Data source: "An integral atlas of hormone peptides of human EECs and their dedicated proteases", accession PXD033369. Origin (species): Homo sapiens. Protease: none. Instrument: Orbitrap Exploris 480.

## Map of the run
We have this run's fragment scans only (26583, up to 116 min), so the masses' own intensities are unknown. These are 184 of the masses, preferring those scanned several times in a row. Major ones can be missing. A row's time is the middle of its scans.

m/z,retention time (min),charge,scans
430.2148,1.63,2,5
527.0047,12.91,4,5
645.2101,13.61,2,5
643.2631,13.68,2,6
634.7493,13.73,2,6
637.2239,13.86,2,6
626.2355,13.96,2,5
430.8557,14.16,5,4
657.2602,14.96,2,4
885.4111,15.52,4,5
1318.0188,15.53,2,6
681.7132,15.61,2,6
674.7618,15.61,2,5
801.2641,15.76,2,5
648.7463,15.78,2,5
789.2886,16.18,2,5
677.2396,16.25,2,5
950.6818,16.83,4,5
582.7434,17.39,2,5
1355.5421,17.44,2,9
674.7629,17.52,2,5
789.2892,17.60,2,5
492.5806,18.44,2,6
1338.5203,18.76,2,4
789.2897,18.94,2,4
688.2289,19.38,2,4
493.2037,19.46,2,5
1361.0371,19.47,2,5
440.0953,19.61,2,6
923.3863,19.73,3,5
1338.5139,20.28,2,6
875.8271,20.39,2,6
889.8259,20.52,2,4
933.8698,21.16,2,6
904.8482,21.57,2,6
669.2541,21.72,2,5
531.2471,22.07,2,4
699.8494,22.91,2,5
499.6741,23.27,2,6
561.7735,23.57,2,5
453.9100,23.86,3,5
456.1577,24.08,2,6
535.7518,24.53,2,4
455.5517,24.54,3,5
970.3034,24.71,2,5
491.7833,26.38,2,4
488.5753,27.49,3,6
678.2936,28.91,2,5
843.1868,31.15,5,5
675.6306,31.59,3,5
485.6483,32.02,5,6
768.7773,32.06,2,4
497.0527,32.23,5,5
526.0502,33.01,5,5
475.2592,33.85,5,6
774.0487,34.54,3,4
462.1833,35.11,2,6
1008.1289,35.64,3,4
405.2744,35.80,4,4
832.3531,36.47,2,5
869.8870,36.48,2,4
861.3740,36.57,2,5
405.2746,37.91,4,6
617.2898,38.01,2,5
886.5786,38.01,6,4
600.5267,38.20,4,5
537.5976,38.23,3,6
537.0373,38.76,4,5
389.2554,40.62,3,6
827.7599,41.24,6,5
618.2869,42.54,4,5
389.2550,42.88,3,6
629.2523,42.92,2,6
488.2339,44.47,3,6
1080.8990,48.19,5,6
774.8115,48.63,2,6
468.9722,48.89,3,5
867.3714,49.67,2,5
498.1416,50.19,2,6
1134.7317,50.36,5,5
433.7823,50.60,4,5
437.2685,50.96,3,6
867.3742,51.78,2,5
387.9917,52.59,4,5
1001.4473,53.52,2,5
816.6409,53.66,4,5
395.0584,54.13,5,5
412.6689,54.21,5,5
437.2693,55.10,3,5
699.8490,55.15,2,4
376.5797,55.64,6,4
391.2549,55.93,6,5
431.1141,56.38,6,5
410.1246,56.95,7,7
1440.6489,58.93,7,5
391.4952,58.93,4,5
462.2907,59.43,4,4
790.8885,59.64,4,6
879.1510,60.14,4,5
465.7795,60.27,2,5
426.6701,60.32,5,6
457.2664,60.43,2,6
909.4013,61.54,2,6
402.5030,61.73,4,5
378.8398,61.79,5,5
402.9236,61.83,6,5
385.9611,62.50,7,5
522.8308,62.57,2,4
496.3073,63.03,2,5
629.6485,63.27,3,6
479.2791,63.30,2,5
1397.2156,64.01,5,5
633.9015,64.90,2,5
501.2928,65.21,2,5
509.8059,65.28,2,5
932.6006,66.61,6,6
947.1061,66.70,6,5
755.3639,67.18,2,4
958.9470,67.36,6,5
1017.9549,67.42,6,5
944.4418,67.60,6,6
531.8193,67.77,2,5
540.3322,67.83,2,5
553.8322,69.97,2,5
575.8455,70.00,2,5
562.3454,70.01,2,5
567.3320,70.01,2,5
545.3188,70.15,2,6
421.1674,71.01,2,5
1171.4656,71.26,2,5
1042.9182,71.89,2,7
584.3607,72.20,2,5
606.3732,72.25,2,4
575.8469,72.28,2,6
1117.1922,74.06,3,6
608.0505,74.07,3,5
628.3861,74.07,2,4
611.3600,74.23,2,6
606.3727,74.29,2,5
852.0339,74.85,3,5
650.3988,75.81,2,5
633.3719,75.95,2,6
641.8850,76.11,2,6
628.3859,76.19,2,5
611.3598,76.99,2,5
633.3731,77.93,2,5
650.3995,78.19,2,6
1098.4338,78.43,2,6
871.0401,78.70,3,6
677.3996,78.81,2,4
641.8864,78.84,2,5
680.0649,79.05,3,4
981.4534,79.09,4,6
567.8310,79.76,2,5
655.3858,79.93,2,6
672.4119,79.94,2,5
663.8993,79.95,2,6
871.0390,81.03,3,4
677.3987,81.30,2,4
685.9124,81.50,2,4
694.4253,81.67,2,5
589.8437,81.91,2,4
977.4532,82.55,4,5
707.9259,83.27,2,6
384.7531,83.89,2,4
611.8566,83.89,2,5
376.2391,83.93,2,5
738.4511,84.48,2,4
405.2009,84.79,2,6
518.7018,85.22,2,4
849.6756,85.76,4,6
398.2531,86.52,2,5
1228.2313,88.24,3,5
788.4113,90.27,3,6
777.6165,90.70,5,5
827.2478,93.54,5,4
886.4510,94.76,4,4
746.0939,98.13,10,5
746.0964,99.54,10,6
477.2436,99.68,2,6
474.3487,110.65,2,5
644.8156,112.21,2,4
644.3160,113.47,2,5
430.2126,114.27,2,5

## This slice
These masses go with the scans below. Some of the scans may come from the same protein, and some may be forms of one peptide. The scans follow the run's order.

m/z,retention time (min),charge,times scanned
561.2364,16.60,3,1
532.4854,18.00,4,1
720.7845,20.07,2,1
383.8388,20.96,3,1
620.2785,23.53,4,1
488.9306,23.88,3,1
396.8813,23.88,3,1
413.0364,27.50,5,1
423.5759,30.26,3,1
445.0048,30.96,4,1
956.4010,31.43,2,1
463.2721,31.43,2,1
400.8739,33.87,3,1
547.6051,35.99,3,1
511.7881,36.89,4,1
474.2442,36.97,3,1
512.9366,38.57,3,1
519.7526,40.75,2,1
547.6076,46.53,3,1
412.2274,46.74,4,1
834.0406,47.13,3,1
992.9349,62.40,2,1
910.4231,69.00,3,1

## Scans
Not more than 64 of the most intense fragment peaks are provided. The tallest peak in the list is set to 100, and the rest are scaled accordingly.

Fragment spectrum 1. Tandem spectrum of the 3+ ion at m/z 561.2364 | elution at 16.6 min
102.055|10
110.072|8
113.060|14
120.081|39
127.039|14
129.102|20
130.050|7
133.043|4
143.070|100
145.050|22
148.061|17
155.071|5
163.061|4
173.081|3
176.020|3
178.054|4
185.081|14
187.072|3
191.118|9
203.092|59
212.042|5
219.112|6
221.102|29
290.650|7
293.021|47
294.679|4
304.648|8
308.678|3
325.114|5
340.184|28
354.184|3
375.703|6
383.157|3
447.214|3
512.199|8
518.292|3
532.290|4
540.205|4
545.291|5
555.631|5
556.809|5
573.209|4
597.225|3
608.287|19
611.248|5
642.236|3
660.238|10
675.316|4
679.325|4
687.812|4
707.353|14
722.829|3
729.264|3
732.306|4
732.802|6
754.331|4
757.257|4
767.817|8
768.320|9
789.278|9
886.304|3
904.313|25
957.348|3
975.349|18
Fragment ions:
148.061	y(1)
573.209	y(5)
660.238	y(6)
789.278	y(7)
904.313	y(8)
975.349	y(9)
732.306	y(13)++
219.112	b(2)
608.287	b(5)
304.648	b(5)++
707.353	b(6)
354.184	b(6)++
447.214	b(8)++
687.812	b(13)++
767.817	b(14)++
130.050	y(1)-H2O
642.236	y(6)-H2O
886.304	y(8)-H2O
957.348	y(9)-H2O
191.118	a(2)
102.055	imm E
110.072	imm H
120.081	imm F
133.043	imm C(cam)
732.802	y(13)++ isotope
768.320	b(14)++ isotope
Sequence: FAKTC[Carbamidomethyl]VADESHAGC[Carbamidomethyl]E
Confidence: very strong, 99%

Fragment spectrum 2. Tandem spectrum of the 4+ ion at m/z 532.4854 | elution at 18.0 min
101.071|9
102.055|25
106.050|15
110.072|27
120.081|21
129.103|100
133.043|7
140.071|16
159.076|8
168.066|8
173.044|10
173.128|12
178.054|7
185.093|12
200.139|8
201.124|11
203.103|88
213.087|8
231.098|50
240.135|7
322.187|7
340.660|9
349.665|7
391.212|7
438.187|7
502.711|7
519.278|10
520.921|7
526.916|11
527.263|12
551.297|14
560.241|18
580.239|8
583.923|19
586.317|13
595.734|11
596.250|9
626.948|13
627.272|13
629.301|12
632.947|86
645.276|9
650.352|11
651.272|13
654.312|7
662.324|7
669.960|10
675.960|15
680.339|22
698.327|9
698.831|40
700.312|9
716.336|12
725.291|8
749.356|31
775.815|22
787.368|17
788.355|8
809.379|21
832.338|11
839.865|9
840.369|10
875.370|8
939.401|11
Fragment ions:
106.050	y(1)
580.239	y(5)
651.272	y(6)
875.370	y(8)
438.187	y(8)++
502.711	y(9)++
645.276	y(12)++
725.291	y(13)++
775.815	y(14)++
839.865	y(15)++
560.241	y(15)+++
583.923	y(16)+++
632.947	y(17)+++
675.960	y(18)+++
231.098	b(2)
213.087	b(2)-H2O
203.103	a(2)
200.139	internal AK
102.055	imm E
110.072	imm H
120.081	imm F
133.043	imm C(cam)
840.369	y(15)++ isotope
Sequence: TEFAKTC[Carbamidomethyl]VADESHAGC[Carbamidomethyl]EKS
Confidence: very strong, 99%

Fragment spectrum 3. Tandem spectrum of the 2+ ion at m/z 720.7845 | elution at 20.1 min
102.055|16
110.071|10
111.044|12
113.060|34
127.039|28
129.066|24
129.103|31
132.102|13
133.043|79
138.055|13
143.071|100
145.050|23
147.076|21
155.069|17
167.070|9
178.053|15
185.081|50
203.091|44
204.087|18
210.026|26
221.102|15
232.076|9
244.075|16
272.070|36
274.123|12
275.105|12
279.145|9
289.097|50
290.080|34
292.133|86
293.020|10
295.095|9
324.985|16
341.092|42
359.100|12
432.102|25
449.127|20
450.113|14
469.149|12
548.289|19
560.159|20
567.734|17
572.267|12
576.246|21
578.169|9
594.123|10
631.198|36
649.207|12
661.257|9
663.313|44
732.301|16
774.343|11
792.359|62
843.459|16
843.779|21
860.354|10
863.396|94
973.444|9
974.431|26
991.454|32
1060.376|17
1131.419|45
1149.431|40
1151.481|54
Fragment ions:
132.102	y(1)
292.133	y(2)
548.289	y(5)
663.313	y(6)
792.359	y(7)
863.396	y(8)
991.454	y(9)
1151.481	y(10)
576.246	y(10)++
290.080	b(2)
450.113	b(3)
578.169	b(4)
649.207	b(5)
1149.431	b(10)
274.123	y(2)-H2O
774.343	y(7)-H2O
973.444	y(9)-H2O
974.431	y(9)-NH3
567.734	y(10)-NH3++
272.070	b(2)-H2O
432.102	b(3)-H2O
560.159	b(4)-H2O
631.198	b(5)-H2O
1060.376	b(9)-H2O
1131.419	b(10)-H2O
102.055	a(1)
129.066	internal GA
232.076	internal AC[Carbamidomethyl]
289.097	internal C[Carbamidomethyl]Q
449.127	internal C[Carbamidomethyl]C[Carbamidomethyl]Q
133.043	imm C(cam)
Sequence: EC[Carbamidomethyl]C[Carbamidomethyl]QAEDKGAC[Carbamidomethyl]L
Confidence: very strong, 99%

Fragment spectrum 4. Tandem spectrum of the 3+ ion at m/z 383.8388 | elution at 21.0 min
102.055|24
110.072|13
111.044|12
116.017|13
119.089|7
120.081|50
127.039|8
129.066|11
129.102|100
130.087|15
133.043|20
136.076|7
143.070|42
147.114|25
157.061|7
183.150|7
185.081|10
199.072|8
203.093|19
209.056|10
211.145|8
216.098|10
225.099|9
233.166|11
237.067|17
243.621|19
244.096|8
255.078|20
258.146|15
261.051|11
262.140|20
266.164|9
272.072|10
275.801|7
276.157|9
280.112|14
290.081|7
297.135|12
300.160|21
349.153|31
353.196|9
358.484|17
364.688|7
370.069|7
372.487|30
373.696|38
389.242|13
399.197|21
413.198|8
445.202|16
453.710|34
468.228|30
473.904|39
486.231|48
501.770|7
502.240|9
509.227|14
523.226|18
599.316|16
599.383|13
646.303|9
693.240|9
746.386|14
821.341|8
Fragment ions:
262.140	y(2)
399.197	y(3)
486.231	y(4)
243.621	y(4)++
599.316	y(5)
300.160	y(5)++
746.386	y(6)
373.696	y(6)++
453.710	y(7)++
244.096	b(2)
468.228	y(4)-H2O
364.688	y(6)-H2O++
445.202	y(7)-NH3++
509.227	y(8)-H2O++
216.098	a(2)
353.196	internal SHK
102.055	imm E
110.072	imm H
120.081	imm F
133.043	imm C(cam)
Sequence: NEC[Carbamidomethyl]FLSHKD
Confidence: very strong, 99%

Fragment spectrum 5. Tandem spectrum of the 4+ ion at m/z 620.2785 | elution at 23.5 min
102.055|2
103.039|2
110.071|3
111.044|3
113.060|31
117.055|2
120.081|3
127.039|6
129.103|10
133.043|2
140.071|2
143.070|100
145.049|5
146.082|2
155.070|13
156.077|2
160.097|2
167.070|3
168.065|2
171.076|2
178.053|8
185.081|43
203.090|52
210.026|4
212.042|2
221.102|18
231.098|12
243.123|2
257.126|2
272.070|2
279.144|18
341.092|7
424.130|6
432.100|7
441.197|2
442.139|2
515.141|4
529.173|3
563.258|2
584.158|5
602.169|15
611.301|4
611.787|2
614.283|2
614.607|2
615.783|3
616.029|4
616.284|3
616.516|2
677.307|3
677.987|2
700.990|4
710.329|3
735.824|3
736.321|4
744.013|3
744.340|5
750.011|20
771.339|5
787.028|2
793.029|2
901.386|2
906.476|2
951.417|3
Against scan 2, this peptide measures about 351.17 Da heavier. Recurring here: that scan's b(2). Moved by the same mass, divided by the ion's charge: scan 2's y(14)++ to 951.417 (y(17)++ here), y(15)+++ to 677.307 (y(18)+++ here), y(16)+++ to 700.990 (y(19)+++ here), y(17)+++ to 750.011 (y(20)+++ here), y(18)+++ to 793.029 (y(21)+++ here).
Fragment ions:
257.126	y(2)
735.824	y(13)++
771.339	y(14)++
951.417	y(17)++
677.307	y(18)+++
700.990	y(19)+++
750.011	y(20)+++
793.029	y(21)+++
231.098	b(2)
787.028	b(21)+++
102.055	y(1)-H2O
615.783	precursor-H2O++++
616.029	precursor-NH3++++
110.071	imm H
120.081	imm F
133.043	imm C(cam)
616.284	precursor-NH3++++ isotope
736.321	y(13)++ isotope
Sequence: TEFAKTC[Carbamidomethyl]VADESHAGC[Carbamidomethyl]EKSLHT
Confidence: strong, 90%

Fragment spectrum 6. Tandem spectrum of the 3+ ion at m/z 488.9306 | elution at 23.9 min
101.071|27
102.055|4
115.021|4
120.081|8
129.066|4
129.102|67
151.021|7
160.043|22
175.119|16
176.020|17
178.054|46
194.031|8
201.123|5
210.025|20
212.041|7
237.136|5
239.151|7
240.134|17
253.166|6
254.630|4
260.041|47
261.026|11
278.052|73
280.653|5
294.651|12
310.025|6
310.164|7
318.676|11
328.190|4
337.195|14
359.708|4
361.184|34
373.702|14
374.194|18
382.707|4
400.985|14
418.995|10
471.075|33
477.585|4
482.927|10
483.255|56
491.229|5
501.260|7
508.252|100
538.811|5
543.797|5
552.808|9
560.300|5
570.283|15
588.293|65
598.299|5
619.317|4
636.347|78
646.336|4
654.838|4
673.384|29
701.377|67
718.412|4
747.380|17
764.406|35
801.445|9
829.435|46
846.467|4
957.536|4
Fragment ions:
175.119	y(1)
361.184	y(3)
508.252	y(4)
254.630	y(4)++
636.347	y(5)
318.676	y(5)++
764.406	y(6)
382.707	y(6)++
598.299	y(10)++
501.260	b(4)
588.293	b(5)
294.651	b(5)++
701.377	b(6)
829.435	b(7)
957.536	b(8)
552.808	b(9)++
491.229	y(4)-NH3
619.317	y(5)-NH3
310.164	y(5)-NH3++
747.380	y(6)-NH3
373.702	y(6)-H2O++
374.194	y(6)-NH3++
253.166	b(2)-NH3
570.283	b(5)-H2O
543.797	b(9)-H2O++
560.300	a(5)
673.384	a(6)
801.445	a(7)
482.927	precursor-H2O+++
483.255	precursor-NH3+++
201.123	internal SI
101.071	imm Q
102.055	imm E
120.081	imm F
Sequence: LRC[Carbamidomethyl]ASIQKFGER
Confidence: very strong, 99%

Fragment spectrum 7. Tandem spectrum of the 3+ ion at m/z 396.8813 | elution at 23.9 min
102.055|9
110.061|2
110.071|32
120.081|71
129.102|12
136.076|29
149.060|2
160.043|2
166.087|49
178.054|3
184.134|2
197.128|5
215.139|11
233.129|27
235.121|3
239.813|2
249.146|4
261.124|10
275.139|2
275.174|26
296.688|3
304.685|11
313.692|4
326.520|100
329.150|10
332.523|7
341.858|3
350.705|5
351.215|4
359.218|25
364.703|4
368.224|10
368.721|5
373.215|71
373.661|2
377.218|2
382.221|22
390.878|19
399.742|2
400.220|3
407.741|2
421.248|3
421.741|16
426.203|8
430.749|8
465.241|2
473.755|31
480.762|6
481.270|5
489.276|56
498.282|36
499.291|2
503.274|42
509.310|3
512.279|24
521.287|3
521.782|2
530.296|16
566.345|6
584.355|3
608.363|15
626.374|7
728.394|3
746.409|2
Fragment ions:
166.087	y(1)
329.150	y(2)
426.203	y(3)
473.755	y(7)++
530.296	y(8)++
626.374	b(5)
313.692	b(5)++
382.221	b(6)++
430.749	b(7)++
512.279	b(8)++
465.241	y(7)-NH3++
521.782	y(8)-NH3++
608.363	b(5)-H2O
304.685	b(5)-H2O++
746.409	b(6)-NH3
373.215	b(6)-H2O++
421.741	b(7)-H2O++
503.274	b(8)-H2O++
102.055	a(1)
215.139	a(2)
390.878	precursor-H2O+++
233.129	internal PY-CO
235.121	internal HP
261.124	internal PY
110.071	imm H
120.081	imm F
136.076	imm Y
Sequence: EIARRHPYF
Confidence: very strong, 99%

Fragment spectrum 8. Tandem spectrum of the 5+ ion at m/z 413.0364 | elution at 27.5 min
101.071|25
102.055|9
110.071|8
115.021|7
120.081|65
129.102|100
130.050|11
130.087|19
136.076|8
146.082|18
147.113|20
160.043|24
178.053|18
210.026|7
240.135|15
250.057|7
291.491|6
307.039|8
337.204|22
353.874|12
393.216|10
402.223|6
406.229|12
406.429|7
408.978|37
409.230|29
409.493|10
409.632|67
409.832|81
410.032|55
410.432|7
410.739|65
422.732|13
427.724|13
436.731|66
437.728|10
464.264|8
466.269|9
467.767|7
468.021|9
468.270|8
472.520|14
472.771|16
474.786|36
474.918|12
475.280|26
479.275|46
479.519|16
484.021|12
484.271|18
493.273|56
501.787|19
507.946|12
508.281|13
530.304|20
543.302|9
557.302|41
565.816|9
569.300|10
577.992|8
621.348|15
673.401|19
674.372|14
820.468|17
Fragment ions:
147.113	y(1)
673.401	y(6)
337.204	y(6)++
820.468	y(7)
410.739	y(7)++
474.786	y(8)++
393.216	b(6)++
436.731	b(7)++
291.491	b(7)+++
493.273	b(8)++
557.302	b(9)++
621.348	b(10)++
129.102	y(1)-H2O
130.087	y(1)-NH3
402.223	y(7)-NH3++
466.269	y(8)-NH3++
530.304	y(9)-NH3++
427.724	b(7)-H2O++
484.271	b(8)-H2O++
101.071	a(1)
409.632	precursor-NH3^5
102.055	imm E
120.081	imm F
409.832	precursor-NH3^5 isotope
410.032	precursor-NH3^5 2nd isotope
Sequence: QRLRC[Carbamidomethyl]ASIQKFGERALK
Confidence: strong, 90%

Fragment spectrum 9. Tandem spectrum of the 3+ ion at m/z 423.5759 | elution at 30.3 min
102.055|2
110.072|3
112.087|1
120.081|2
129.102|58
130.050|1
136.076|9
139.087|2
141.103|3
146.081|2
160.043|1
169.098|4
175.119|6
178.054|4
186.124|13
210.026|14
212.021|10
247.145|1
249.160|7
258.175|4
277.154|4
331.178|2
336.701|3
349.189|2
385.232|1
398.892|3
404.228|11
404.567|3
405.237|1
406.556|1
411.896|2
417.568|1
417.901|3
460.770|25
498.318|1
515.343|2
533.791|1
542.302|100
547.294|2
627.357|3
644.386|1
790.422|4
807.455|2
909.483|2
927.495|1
Fragment ions:
175.119	y(1)
515.343	y(4)
258.175	y(4)++
644.386	y(5)
807.455	y(6)
404.228	y(6)++
460.770	y(7)++
542.302	y(8)++
404.567	y(9)+++
186.124	b(2)
349.189	b(3)
385.232	y(3)-NH3
498.318	y(4)-NH3
627.357	y(5)-NH3
790.422	y(6)-NH3
533.791	y(8)-NH3++
169.098	b(2)-NH3
331.178	b(3)-H2O
417.568	precursor-H2O+++
417.901	precursor-NH3+++
249.160	internal YL-CO
277.154	internal YL
102.055	imm E
112.087	imm R-NH3
136.076	imm Y
Sequence: GKYLYEIARR
Confidence: very strong, 99%

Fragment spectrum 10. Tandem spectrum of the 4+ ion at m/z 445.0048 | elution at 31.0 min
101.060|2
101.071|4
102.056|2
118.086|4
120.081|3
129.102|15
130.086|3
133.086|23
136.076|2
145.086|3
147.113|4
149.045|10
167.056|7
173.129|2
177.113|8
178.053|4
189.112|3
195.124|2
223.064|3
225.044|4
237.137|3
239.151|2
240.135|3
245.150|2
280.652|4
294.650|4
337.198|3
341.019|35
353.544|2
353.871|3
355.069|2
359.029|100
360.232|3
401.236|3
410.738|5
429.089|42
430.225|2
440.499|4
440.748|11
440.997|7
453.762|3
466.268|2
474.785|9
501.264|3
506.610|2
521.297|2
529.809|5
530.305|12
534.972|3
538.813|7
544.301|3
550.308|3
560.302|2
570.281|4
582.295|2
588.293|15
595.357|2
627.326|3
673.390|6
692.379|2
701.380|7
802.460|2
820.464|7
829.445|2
Relative to scan 8, the neutral mass is about 284.16 Da lighter. Recurring here: scan 8's y(1), y(6), y(6)++, y(7), y(7)++ and y(8)++. Shifted by that mass, divided by the ion's charge: that scan's b(7)++ to 294.650 (b(5)++ here).
Fragment ions:
147.113	y(1)
673.390	y(6)
337.198	y(6)++
820.464	y(7)
410.738	y(7)++
474.785	y(8)++
538.813	y(9)++
595.357	y(10)++
430.225	b(3)
501.264	b(4)
588.293	b(5)
294.650	b(5)++
701.380	b(6)
829.445	b(7)
506.610	b(13)+++
544.301	b(14)+++
129.102	y(1)-H2O
130.086	y(1)-NH3
802.460	y(7)-H2O
466.268	y(8)-NH3++
529.809	y(9)-H2O++
530.305	y(9)-NH3++
570.281	b(5)-H2O
560.302	a(5)
440.499	precursor-H2O++++
440.748	precursor-NH3++++
101.071	imm Q
102.056	imm E
120.081	imm F
440.997	precursor-NH3++++ isotope
Sequence: LRC[Carbamidomethyl]ASIQKFGERALK
Confidence: very strong, 99%

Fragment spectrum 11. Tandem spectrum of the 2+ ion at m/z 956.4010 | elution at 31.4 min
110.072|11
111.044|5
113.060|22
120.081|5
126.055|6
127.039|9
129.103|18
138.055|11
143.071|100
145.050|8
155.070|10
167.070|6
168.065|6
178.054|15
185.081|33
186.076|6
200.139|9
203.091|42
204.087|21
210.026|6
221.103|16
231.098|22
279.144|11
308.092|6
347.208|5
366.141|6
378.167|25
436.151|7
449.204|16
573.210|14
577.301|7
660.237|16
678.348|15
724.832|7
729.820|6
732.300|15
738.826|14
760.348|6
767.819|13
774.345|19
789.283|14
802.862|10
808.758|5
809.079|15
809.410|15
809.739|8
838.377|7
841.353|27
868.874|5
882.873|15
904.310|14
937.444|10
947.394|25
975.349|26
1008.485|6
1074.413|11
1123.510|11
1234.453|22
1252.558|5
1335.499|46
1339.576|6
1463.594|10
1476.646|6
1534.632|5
Relative to scan 2, this peptide measures about 215.13 Da lighter. The peaks in common include scan 2's b(2). Shifted by that mass, divided by the ion's charge: scan 2's y(6) to 436.151 (y(4) here), y(8) to 660.237 (y(6) here), y(15)++ to 732.300 (y(13)++ here).
Fragment ions:
308.092	y(2)
436.151	y(4)
573.210	y(5)
660.237	y(6)
789.283	y(7)
904.310	y(8)
975.349	y(9)
1074.413	y(10)
1234.453	y(11)
1335.499	y(12)
1463.594	y(13)
732.300	y(13)++
1534.632	y(14)
767.819	y(14)++
841.353	y(15)++
231.098	b(2)
378.167	b(3)
449.204	b(4)
577.301	b(5)
678.348	b(6)
838.377	b(7)
937.444	b(8)
1008.485	b(9)
1123.510	b(10)
1252.558	b(11)
1339.576	b(12)
1476.646	b(13)
738.826	b(13)++
774.345	b(14)++
802.862	b(15)++
882.873	b(16)++
729.820	b(13)-H2O++
947.394	precursor-H2O++
200.139	internal AK
347.208	internal FAK
110.072	imm H
120.081	imm F
Sequence: TEFAKTC[Carbamidomethyl]VADESHAGC[Carbamidomethyl]E
Confidence: very strong, 99%

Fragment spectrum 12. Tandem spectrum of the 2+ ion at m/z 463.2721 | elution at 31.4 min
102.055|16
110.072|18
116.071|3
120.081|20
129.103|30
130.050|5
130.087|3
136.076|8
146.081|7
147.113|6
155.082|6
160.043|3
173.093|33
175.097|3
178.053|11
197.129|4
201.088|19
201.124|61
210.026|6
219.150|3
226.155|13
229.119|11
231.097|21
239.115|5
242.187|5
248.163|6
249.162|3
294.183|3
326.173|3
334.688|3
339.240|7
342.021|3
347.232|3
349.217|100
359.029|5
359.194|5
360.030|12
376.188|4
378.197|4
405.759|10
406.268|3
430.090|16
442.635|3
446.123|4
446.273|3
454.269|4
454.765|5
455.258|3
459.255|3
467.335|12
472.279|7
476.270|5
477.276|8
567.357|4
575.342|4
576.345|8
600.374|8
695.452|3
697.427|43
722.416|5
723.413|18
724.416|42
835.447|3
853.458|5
Fragment ions:
231.097	y(2)
359.194	y(3)
472.279	y(4)
600.374	y(5)
697.427	y(6)
349.217	y(6)++
405.759	y(7)++
229.119	b(2)
326.173	b(3)
454.269	b(4)
567.357	b(5)
695.452	b(6)
201.124	a(2)
454.765	precursor-NH3++
226.155	internal PK
242.187	internal KL
339.240	internal LPK
467.335	internal PKLK
Sequence: DLPKLKPD
Confidence: very strong, 99%

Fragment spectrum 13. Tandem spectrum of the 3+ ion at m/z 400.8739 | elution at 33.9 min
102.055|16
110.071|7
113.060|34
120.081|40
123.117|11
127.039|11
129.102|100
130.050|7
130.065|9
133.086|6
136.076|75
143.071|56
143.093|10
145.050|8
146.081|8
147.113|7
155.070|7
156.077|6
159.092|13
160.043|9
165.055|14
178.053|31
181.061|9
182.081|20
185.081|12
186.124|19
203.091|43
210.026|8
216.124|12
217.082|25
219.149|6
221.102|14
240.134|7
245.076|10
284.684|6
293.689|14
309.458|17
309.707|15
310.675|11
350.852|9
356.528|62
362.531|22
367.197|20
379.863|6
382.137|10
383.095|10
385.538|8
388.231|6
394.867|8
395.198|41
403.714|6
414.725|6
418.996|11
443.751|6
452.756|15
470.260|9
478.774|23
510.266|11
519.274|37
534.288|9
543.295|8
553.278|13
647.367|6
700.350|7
Fragment ions:
182.081	y(1)
367.197	y(3)
553.278	y(4)
700.350	y(5)
414.725	y(6)++
478.774	y(7)++
543.295	y(8)++
362.531	y(8)+++
245.076	b(2)
510.266	b(8)++
470.260	y(7)-NH3++
534.288	y(8)-H2O++
217.082	a(2)
394.867	precursor-H2O+++
395.198	precursor-NH3+++
519.274	internal KFWG
102.055	imm E
120.081	imm F
136.076	imm Y
159.092	imm W
Sequence: DEKKFWGKY
Confidence: very strong, 99%

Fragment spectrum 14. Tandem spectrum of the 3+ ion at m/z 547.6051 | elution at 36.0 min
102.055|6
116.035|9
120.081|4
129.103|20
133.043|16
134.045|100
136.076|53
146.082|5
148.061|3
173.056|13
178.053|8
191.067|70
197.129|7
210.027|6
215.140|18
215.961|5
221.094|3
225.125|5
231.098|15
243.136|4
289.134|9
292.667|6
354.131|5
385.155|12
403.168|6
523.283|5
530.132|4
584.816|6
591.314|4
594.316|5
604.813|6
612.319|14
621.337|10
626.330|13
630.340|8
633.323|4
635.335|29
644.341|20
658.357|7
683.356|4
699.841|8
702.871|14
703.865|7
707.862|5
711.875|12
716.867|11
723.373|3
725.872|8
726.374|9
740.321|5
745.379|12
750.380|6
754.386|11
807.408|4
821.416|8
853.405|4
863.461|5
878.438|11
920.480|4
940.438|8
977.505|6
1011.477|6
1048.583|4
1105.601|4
Fragment ions:
134.045	y(1)
191.067	y(2)
354.131	y(3)
740.321	y(6)
853.405	y(7)
940.438	y(8)
1011.477	y(9)
699.841	y(12)++
243.136	b(2)
403.168	b(3)
644.341	b(11)++
725.872	b(12)++
754.386	b(13)++
116.035	y(1)-H2O
173.056	y(2)-H2O
225.125	b(2)-H2O
385.155	b(3)-H2O
612.319	b(5)-H2O
683.356	b(6)-H2O
584.816	b(10)-H2O++
635.335	b(11)-H2O++
716.867	b(12)-H2O++
745.379	b(13)-H2O++
102.055	a(1)
215.140	a(2)
221.094	internal YG
231.098	internal ET
289.134	internal C[Carbamidomethyl]K
133.043	imm C(cam)
136.076	imm Y
726.374	b(12)++ isotope
Sequence: ELC[Carbamidomethyl]KVASLRETYGD
Confidence: very strong, 99%

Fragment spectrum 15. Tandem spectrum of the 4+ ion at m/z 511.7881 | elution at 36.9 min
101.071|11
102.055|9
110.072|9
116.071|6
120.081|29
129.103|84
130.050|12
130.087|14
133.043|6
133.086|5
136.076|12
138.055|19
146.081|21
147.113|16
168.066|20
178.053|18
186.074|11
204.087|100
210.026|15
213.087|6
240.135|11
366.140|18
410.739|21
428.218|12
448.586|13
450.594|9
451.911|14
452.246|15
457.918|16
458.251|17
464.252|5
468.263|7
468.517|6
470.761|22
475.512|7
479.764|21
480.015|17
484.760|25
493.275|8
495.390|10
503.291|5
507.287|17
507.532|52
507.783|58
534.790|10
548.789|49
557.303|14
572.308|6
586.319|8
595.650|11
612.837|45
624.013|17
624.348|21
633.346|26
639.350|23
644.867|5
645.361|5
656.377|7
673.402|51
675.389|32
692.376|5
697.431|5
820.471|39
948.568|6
Relative to scan 8, the neutral mass is about 17.02 Da lighter. The peaks in common include scan 8's y(1), y(6), y(7) and y(7)++. Moved by the same mass, divided by the ion's charge: scan 8's b(7)++ to 428.218, b(8)++ to 484.760, b(9)++ to 548.789, b(10)++ to 612.837.
Fragment ions:
147.113	y(1)
673.402	y(6)
820.471	y(7)
410.739	y(7)++
948.568	y(8)
428.218	b(7)++
484.760	b(8)++
548.789	b(9)++
612.837	b(10)++
457.918	b(11)+++
595.650	b(15)+++
633.346	b(16)+++
129.103	y(1)-H2O
130.087	y(1)-NH3
656.377	y(6)-NH3
507.287	precursor-H2O++++
507.532	precursor-NH3++++
101.071	imm Q
102.055	imm E
120.081	imm F
133.043	imm C(cam)
458.251	b(11)+++ isotope
507.783	precursor-NH3++++ isotope
Sequence: [Gln->pyro-Glu]-QRLRC[Carbamidomethyl]ASIQKFGERALK
Confidence: strong, 90%

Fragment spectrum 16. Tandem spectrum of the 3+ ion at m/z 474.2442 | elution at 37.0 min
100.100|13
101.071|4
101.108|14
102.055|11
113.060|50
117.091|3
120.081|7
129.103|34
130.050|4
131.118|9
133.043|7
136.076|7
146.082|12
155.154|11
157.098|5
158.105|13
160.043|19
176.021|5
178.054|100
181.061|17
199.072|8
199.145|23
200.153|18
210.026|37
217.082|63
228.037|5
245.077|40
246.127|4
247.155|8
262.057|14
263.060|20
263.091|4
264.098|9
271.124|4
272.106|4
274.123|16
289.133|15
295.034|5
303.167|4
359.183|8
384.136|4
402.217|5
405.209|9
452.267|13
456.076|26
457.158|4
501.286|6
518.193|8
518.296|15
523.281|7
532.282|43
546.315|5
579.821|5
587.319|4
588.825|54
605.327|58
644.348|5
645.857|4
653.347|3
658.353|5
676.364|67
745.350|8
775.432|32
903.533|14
Fragment ions:
405.209	y(3)
518.296	y(4)
605.327	y(5)
303.167	y(5)++
676.364	y(6)
775.432	y(7)
903.533	y(8)
452.267	y(8)++
532.282	y(9)++
588.825	y(10)++
653.347	y(11)++
245.077	b(2)
518.193	b(4)
745.350	b(6)
102.055	y(1)-H2O
587.319	y(5)-H2O
658.353	y(6)-H2O
523.281	y(9)-H2O++
579.821	y(10)-H2O++
644.348	y(11)-H2O++
217.082	a(2)
246.127	internal LC[Carbamidomethyl]-CO
274.123	internal LC[Carbamidomethyl]
289.133	internal C[Carbamidomethyl]K
402.217	internal LC[Carbamidomethyl]K
501.286	internal LC[Carbamidomethyl]KV
101.108	imm K
133.043	imm C(cam)
Sequence: DELC[Carbamidomethyl]KVASLRET
Confidence: very strong, 99%

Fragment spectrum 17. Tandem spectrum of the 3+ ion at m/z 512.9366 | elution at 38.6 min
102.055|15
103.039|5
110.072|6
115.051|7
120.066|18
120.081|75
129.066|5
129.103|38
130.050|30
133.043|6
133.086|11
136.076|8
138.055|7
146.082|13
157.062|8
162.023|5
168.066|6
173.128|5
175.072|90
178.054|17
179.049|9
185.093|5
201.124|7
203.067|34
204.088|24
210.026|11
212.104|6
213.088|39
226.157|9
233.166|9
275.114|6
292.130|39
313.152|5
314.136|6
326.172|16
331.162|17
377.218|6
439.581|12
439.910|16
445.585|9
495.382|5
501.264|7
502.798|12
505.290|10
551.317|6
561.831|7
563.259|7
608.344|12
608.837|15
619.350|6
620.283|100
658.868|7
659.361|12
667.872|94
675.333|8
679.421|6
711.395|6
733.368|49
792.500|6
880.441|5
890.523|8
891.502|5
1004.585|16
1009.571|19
Fragment ions:
120.066	y(1)
331.162	y(3)
1009.571	y(9)
505.290	y(9)++
561.831	y(10)++
619.350	y(11)++
667.872	y(12)++
445.585	y(12)+++
203.067	b(2)
102.055	y(1)-H2O
313.152	y(3)-H2O
314.136	y(3)-NH3
658.868	y(12)-H2O++
659.361	y(12)-NH3++
175.072	a(2)
326.172	internal PDL
551.317	internal PDLPK
679.421	internal PKLKPD
Sequence: DSPDLPKLKPDPNT
Confidence: very strong, 99%

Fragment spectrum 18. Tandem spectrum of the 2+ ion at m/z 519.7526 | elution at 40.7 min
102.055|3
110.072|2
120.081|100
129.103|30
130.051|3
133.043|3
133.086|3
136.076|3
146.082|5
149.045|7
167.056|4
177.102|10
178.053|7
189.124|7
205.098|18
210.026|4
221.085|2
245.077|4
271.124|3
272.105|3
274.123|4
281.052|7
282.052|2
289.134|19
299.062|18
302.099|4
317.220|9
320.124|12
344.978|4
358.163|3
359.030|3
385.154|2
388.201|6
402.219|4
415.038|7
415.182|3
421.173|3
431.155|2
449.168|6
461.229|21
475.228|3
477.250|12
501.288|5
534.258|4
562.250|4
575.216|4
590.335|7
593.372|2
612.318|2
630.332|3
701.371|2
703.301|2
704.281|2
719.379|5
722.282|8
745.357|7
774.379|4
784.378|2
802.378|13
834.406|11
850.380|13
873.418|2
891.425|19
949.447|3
Fragment ions:
189.124	y(2)
317.220	y(3)
477.250	y(4)
590.335	y(5)
719.379	y(6)
834.406	y(7)
891.425	y(8)
205.098	b(2)
320.124	b(3)
449.168	b(4)
562.250	b(5)
722.282	b(6)
850.380	b(7)
949.447	b(8)
475.228	b(8)++
701.371	y(6)-H2O
873.418	y(8)-H2O
431.155	b(4)-H2O
177.102	a(2)
421.173	a(4)
534.258	a(5)
245.077	internal DE
274.123	internal LC[Carbamidomethyl]
289.134	internal C[Carbamidomethyl]K
302.099	internal GDE
358.163	internal DEL
388.201	internal C[Carbamidomethyl]KV
402.219	internal LC[Carbamidomethyl]K
415.182	internal GDEL
501.288	internal LC[Carbamidomethyl]KV
102.055	imm E
120.081	imm F
133.043	imm C(cam)
Sequence: FGDELC[Carbamidomethyl]KVA
Confidence: very strong, 99%

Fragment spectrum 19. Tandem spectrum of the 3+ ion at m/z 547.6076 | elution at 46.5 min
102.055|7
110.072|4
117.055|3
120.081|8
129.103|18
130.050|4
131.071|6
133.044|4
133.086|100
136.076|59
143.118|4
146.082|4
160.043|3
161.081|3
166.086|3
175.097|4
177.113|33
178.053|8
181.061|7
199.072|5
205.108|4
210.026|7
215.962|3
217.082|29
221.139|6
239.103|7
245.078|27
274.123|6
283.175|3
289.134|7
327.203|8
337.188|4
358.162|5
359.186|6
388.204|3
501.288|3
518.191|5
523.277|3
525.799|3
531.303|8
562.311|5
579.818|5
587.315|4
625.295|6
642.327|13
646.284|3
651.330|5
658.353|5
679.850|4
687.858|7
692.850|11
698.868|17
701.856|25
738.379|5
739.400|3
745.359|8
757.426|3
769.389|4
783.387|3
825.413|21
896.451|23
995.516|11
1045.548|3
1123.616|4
Against scan 16, the neutral mass is about 220.09 Da heavier. Recurring here: scan 16's b(2), b(4) and b(6). Shifted by that mass: that scan's y(3) to 625.295 (y(5) here), y(4) to 738.379 (y(6) here), y(5) to 825.413 (y(7) here), y(6) to 896.451 (y(8) here), y(7) to 995.516 (y(9) here).
Fragment ions:
239.103	y(2)
625.295	y(5)
738.379	y(6)
825.413	y(7)
896.451	y(8)
995.516	y(9)
1123.616	y(10)
562.311	y(10)++
642.327	y(11)++
698.868	y(12)++
245.078	b(2)
358.162	b(3)
518.191	b(4)
646.284	b(5)
745.359	b(6)
651.330	b(11)++
701.856	b(12)++
783.387	b(13)++
692.850	b(12)-H2O++
217.082	a(2)
274.123	internal LC[Carbamidomethyl]
289.134	internal C[Carbamidomethyl]K
388.204	internal C[Carbamidomethyl]KV
501.288	internal LC[Carbamidomethyl]KV
102.055	imm E
133.044	imm C(cam)
136.076	imm Y
Sequence: DELC[Carbamidomethyl]KVASLRETYG
Confidence: very strong, 99%

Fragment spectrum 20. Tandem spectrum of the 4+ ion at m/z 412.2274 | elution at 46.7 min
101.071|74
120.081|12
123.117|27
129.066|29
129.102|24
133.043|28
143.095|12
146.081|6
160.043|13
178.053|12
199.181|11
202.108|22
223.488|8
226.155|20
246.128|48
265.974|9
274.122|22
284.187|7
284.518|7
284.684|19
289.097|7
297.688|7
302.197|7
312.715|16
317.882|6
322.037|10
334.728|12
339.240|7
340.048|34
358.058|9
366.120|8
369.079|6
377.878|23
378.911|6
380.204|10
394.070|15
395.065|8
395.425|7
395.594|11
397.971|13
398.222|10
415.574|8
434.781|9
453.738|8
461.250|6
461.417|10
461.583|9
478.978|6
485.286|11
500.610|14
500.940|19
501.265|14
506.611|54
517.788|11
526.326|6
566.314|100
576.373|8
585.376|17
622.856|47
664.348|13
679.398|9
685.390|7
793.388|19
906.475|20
Fragment ions:
664.348	y(5)
793.388	y(6)
906.475	y(7)
453.738	y(7)++
517.788	y(8)++
566.314	y(9)++
377.878	y(9)+++
622.856	y(10)++
415.574	y(10)+++
679.398	y(11)++
506.611	y(12)+++
397.971	y(13)++++
129.066	b(2)
289.097	b(3)
129.102	y(1)-H2O
101.071	a(2)
339.240	internal LPK
133.043	imm C(cam)
398.222	y(13)++++ isotope
Sequence: GAC[Carbamidomethyl]LLPKIETMREK
Confidence: very strong, 99%

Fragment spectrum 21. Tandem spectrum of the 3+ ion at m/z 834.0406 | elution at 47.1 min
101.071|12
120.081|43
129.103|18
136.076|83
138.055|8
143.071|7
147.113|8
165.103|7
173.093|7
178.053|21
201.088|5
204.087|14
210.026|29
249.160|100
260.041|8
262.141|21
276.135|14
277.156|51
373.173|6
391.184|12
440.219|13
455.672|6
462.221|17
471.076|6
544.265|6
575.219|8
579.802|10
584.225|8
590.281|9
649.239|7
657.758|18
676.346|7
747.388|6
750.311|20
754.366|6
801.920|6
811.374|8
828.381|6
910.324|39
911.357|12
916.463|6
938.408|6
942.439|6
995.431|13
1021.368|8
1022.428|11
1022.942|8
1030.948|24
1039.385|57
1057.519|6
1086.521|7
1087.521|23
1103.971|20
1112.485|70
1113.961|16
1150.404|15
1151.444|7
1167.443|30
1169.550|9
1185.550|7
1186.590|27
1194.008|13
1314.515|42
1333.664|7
Fragment ions:
147.113	y(1)
262.141	y(2)
391.184	y(3)
462.221	y(4)
590.281	y(5)
750.311	y(6)
455.672	y(7)++
1039.385	y(8)
1167.443	y(9)
584.225	y(9)++
1314.515	y(10)
657.758	y(10)++
938.408	y(15)++
995.431	y(16)++
1030.948	y(17)++
1112.485	y(18)++
1194.008	y(19)++
277.156	b(2)
440.219	b(3)
916.463	b(7)
1087.521	b(9)
544.265	b(9)++
1186.590	b(10)
1333.664	b(11)
129.103	y(1)-H2O
373.173	y(3)-H2O
1021.368	y(8)-H2O
575.219	y(9)-H2O++
649.239	y(10)-NH3++
1022.428	y(17)-NH3++
1103.971	y(18)-NH3++
249.160	a(2)
173.093	internal AE-CO
201.088	internal AE
276.135	internal FQ
101.071	imm Q
120.081	imm F
136.076	imm Y
Sequence: LYYANKYNGVFQEC[Carbamidomethyl]C[Carbamidomethyl]QAEDK
Confidence: very strong, 99%

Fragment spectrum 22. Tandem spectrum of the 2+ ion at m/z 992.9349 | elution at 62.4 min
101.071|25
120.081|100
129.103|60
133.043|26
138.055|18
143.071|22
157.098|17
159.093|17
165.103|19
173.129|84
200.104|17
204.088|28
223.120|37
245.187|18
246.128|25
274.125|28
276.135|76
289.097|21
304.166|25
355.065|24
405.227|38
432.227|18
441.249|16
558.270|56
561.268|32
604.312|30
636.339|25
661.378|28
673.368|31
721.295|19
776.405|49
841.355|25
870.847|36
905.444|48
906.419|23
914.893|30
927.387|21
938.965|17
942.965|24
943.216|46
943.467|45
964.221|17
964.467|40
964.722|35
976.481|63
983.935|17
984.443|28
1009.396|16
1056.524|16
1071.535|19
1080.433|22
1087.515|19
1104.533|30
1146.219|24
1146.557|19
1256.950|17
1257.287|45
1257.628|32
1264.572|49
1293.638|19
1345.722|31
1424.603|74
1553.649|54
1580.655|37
Fragment ions:
245.187	y(2)
661.378	y(6)
776.405	y(7)
905.444	y(8)
976.481	y(9)
1104.533	y(10)
1264.572	y(11)
1424.603	y(12)
1553.649	y(13)
841.355	y(14)++
914.893	y(15)++
157.098	b(2)
304.166	b(3)
432.227	b(4)
561.268	b(5)
721.295	b(6)
1009.396	b(8)
1080.433	b(9)
1580.655	b(14)
870.847	b(15)++
927.387	b(16)++
1087.515	y(10)-NH3
129.103	a(2)
983.935	precursor-H2O++
200.104	internal QA
246.128	internal C[Carbamidomethyl]L-CO
274.125	internal C[Carbamidomethyl]L
276.135	internal FQ
289.097	internal C[Carbamidomethyl]Q
101.071	imm Q
120.081	imm F
133.043	imm C(cam)
984.443	precursor-H2O++ isotope
Sequence: GVFQEC[Carbamidomethyl]C[Carbamidomethyl]QAEDKGAC[Carbamidomethyl]LL
Confidence: very strong, 99%

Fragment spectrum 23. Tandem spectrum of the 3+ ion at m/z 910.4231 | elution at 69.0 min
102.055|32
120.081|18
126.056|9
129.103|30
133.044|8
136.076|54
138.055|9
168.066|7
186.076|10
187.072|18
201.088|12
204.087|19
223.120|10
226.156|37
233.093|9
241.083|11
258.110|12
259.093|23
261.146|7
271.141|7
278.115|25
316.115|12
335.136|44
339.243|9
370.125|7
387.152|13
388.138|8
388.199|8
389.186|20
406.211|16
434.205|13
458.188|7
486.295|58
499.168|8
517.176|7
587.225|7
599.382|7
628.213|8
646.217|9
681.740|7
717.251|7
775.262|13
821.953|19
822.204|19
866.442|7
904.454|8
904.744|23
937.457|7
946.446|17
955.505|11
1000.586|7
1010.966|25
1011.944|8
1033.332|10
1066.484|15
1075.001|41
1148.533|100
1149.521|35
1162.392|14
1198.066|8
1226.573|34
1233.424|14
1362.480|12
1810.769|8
Fragment ions:
261.146	y(2)
486.295	y(4)
599.382	y(5)
946.446	y(16)++
1010.966	y(17)++
1075.001	y(18)++
1148.533	y(19)++
1198.066	y(20)++
1226.573	y(21)++
278.115	b(2)
335.136	b(3)
434.205	b(4)
1066.484	y(18)-NH3++
406.211	a(4)
904.744	precursor-NH3+++
201.088	internal AE
226.156	internal PK
258.110	internal QE
271.141	internal NGV
316.115	internal AED
339.243	internal LPK
102.055	imm E
120.081	imm F
133.044	imm C(cam)
136.076	imm Y
Sequence: YNGVFQEC[Carbamidomethyl]C[Carbamidomethyl]QAEDKGAC[Carbamidomethyl]LLPKIE
Confidence: strong, 90%

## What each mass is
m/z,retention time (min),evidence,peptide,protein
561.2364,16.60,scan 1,FAKTC[Carbamidomethyl]VADESHAGC[Carbamidomethyl]E,"ALB of Bos taurus, a contaminant"
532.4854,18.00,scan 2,TEFAKTC[Carbamidomethyl]VADESHAGC[Carbamidomethyl]EKS,"ALB of Bos taurus, a contaminant"
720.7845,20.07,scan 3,EC[Carbamidomethyl]C[Carbamidomethyl]QAEDKGAC[Carbamidomethyl]L,"ALB of Bos taurus, a contaminant"
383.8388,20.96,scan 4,NEC[Carbamidomethyl]FLSHKD,"ALB of Bos taurus, a contaminant"
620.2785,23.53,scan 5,TEFAKTC[Carbamidomethyl]VADESHAGC[Carbamidomethyl]EKSLHT,"ALB of Bos taurus, a contaminant"
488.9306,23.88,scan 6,LRC[Carbamidomethyl]ASIQKFGER,"ALB of Bos taurus, a contaminant"
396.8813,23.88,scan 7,EIARRHPYF,"ALB of Bos taurus, a contaminant"
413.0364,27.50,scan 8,QRLRC[Carbamidomethyl]ASIQKFGERALK,"ALB of Bos taurus, a contaminant"
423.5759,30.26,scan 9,GKYLYEIARR,"ALB of Bos taurus, a contaminant"
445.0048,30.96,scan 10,LRC[Carbamidomethyl]ASIQKFGERALK,"ALB of Bos taurus, a contaminant"
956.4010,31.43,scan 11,TEFAKTC[Carbamidomethyl]VADESHAGC[Carbamidomethyl]E,"ALB of Bos taurus, a contaminant"
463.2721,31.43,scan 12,DLPKLKPD,"ALB of Bos taurus, a contaminant"
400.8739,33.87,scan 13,DEKKFWGKY,"ALB of Bos taurus, a contaminant"
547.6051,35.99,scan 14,ELC[Carbamidomethyl]KVASLRETYGD,"ALB of Bos taurus, a contaminant"
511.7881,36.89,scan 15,[Gln->pyro-Glu]-QRLRC[Carbamidomethyl]ASIQKFGERALK,"ALB of Bos taurus, a contaminant"
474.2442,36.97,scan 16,DELC[Carbamidomethyl]KVASLRET,"ALB of Bos taurus, a contaminant"
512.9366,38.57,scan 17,DSPDLPKLKPDPNT,"ALB of Bos taurus, a contaminant"
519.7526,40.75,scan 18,FGDELC[Carbamidomethyl]KVA,"ALB of Bos taurus, a contaminant"
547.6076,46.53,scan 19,DELC[Carbamidomethyl]KVASLRETYG,"ALB of Bos taurus, a contaminant"
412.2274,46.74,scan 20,GAC[Carbamidomethyl]LLPKIETMREK,"ALB of Bos taurus, a contaminant"
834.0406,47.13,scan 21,LYYANKYNGVFQEC[Carbamidomethyl]C[Carbamidomethyl]QAEDK,"ALB of Bos taurus, a contaminant"
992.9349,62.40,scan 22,GVFQEC[Carbamidomethyl]C[Carbamidomethyl]QAEDKGAC[Carbamidomethyl]LL,"ALB of Bos taurus, a contaminant"
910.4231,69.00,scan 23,YNGVFQEC[Carbamidomethyl]C[Carbamidomethyl]QAEDKGAC[Carbamidomethyl]LLPKIE,"ALB of Bos taurus, a contaminant"

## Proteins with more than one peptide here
- Scans 1, 2, 3, 4, 5, 6, 7, 8, 9, 10, 11, 12, 13, 14, 15, 16, 17, 18, 19, 20, 21, 22 and 23: 22 peptides of Albumin (ALB, P02769, Bos taurus), a common contaminant. These scans cover residues 71-92, 94-110, 123-145, 153-172, 178-211 and 219-235 of its 607 residues.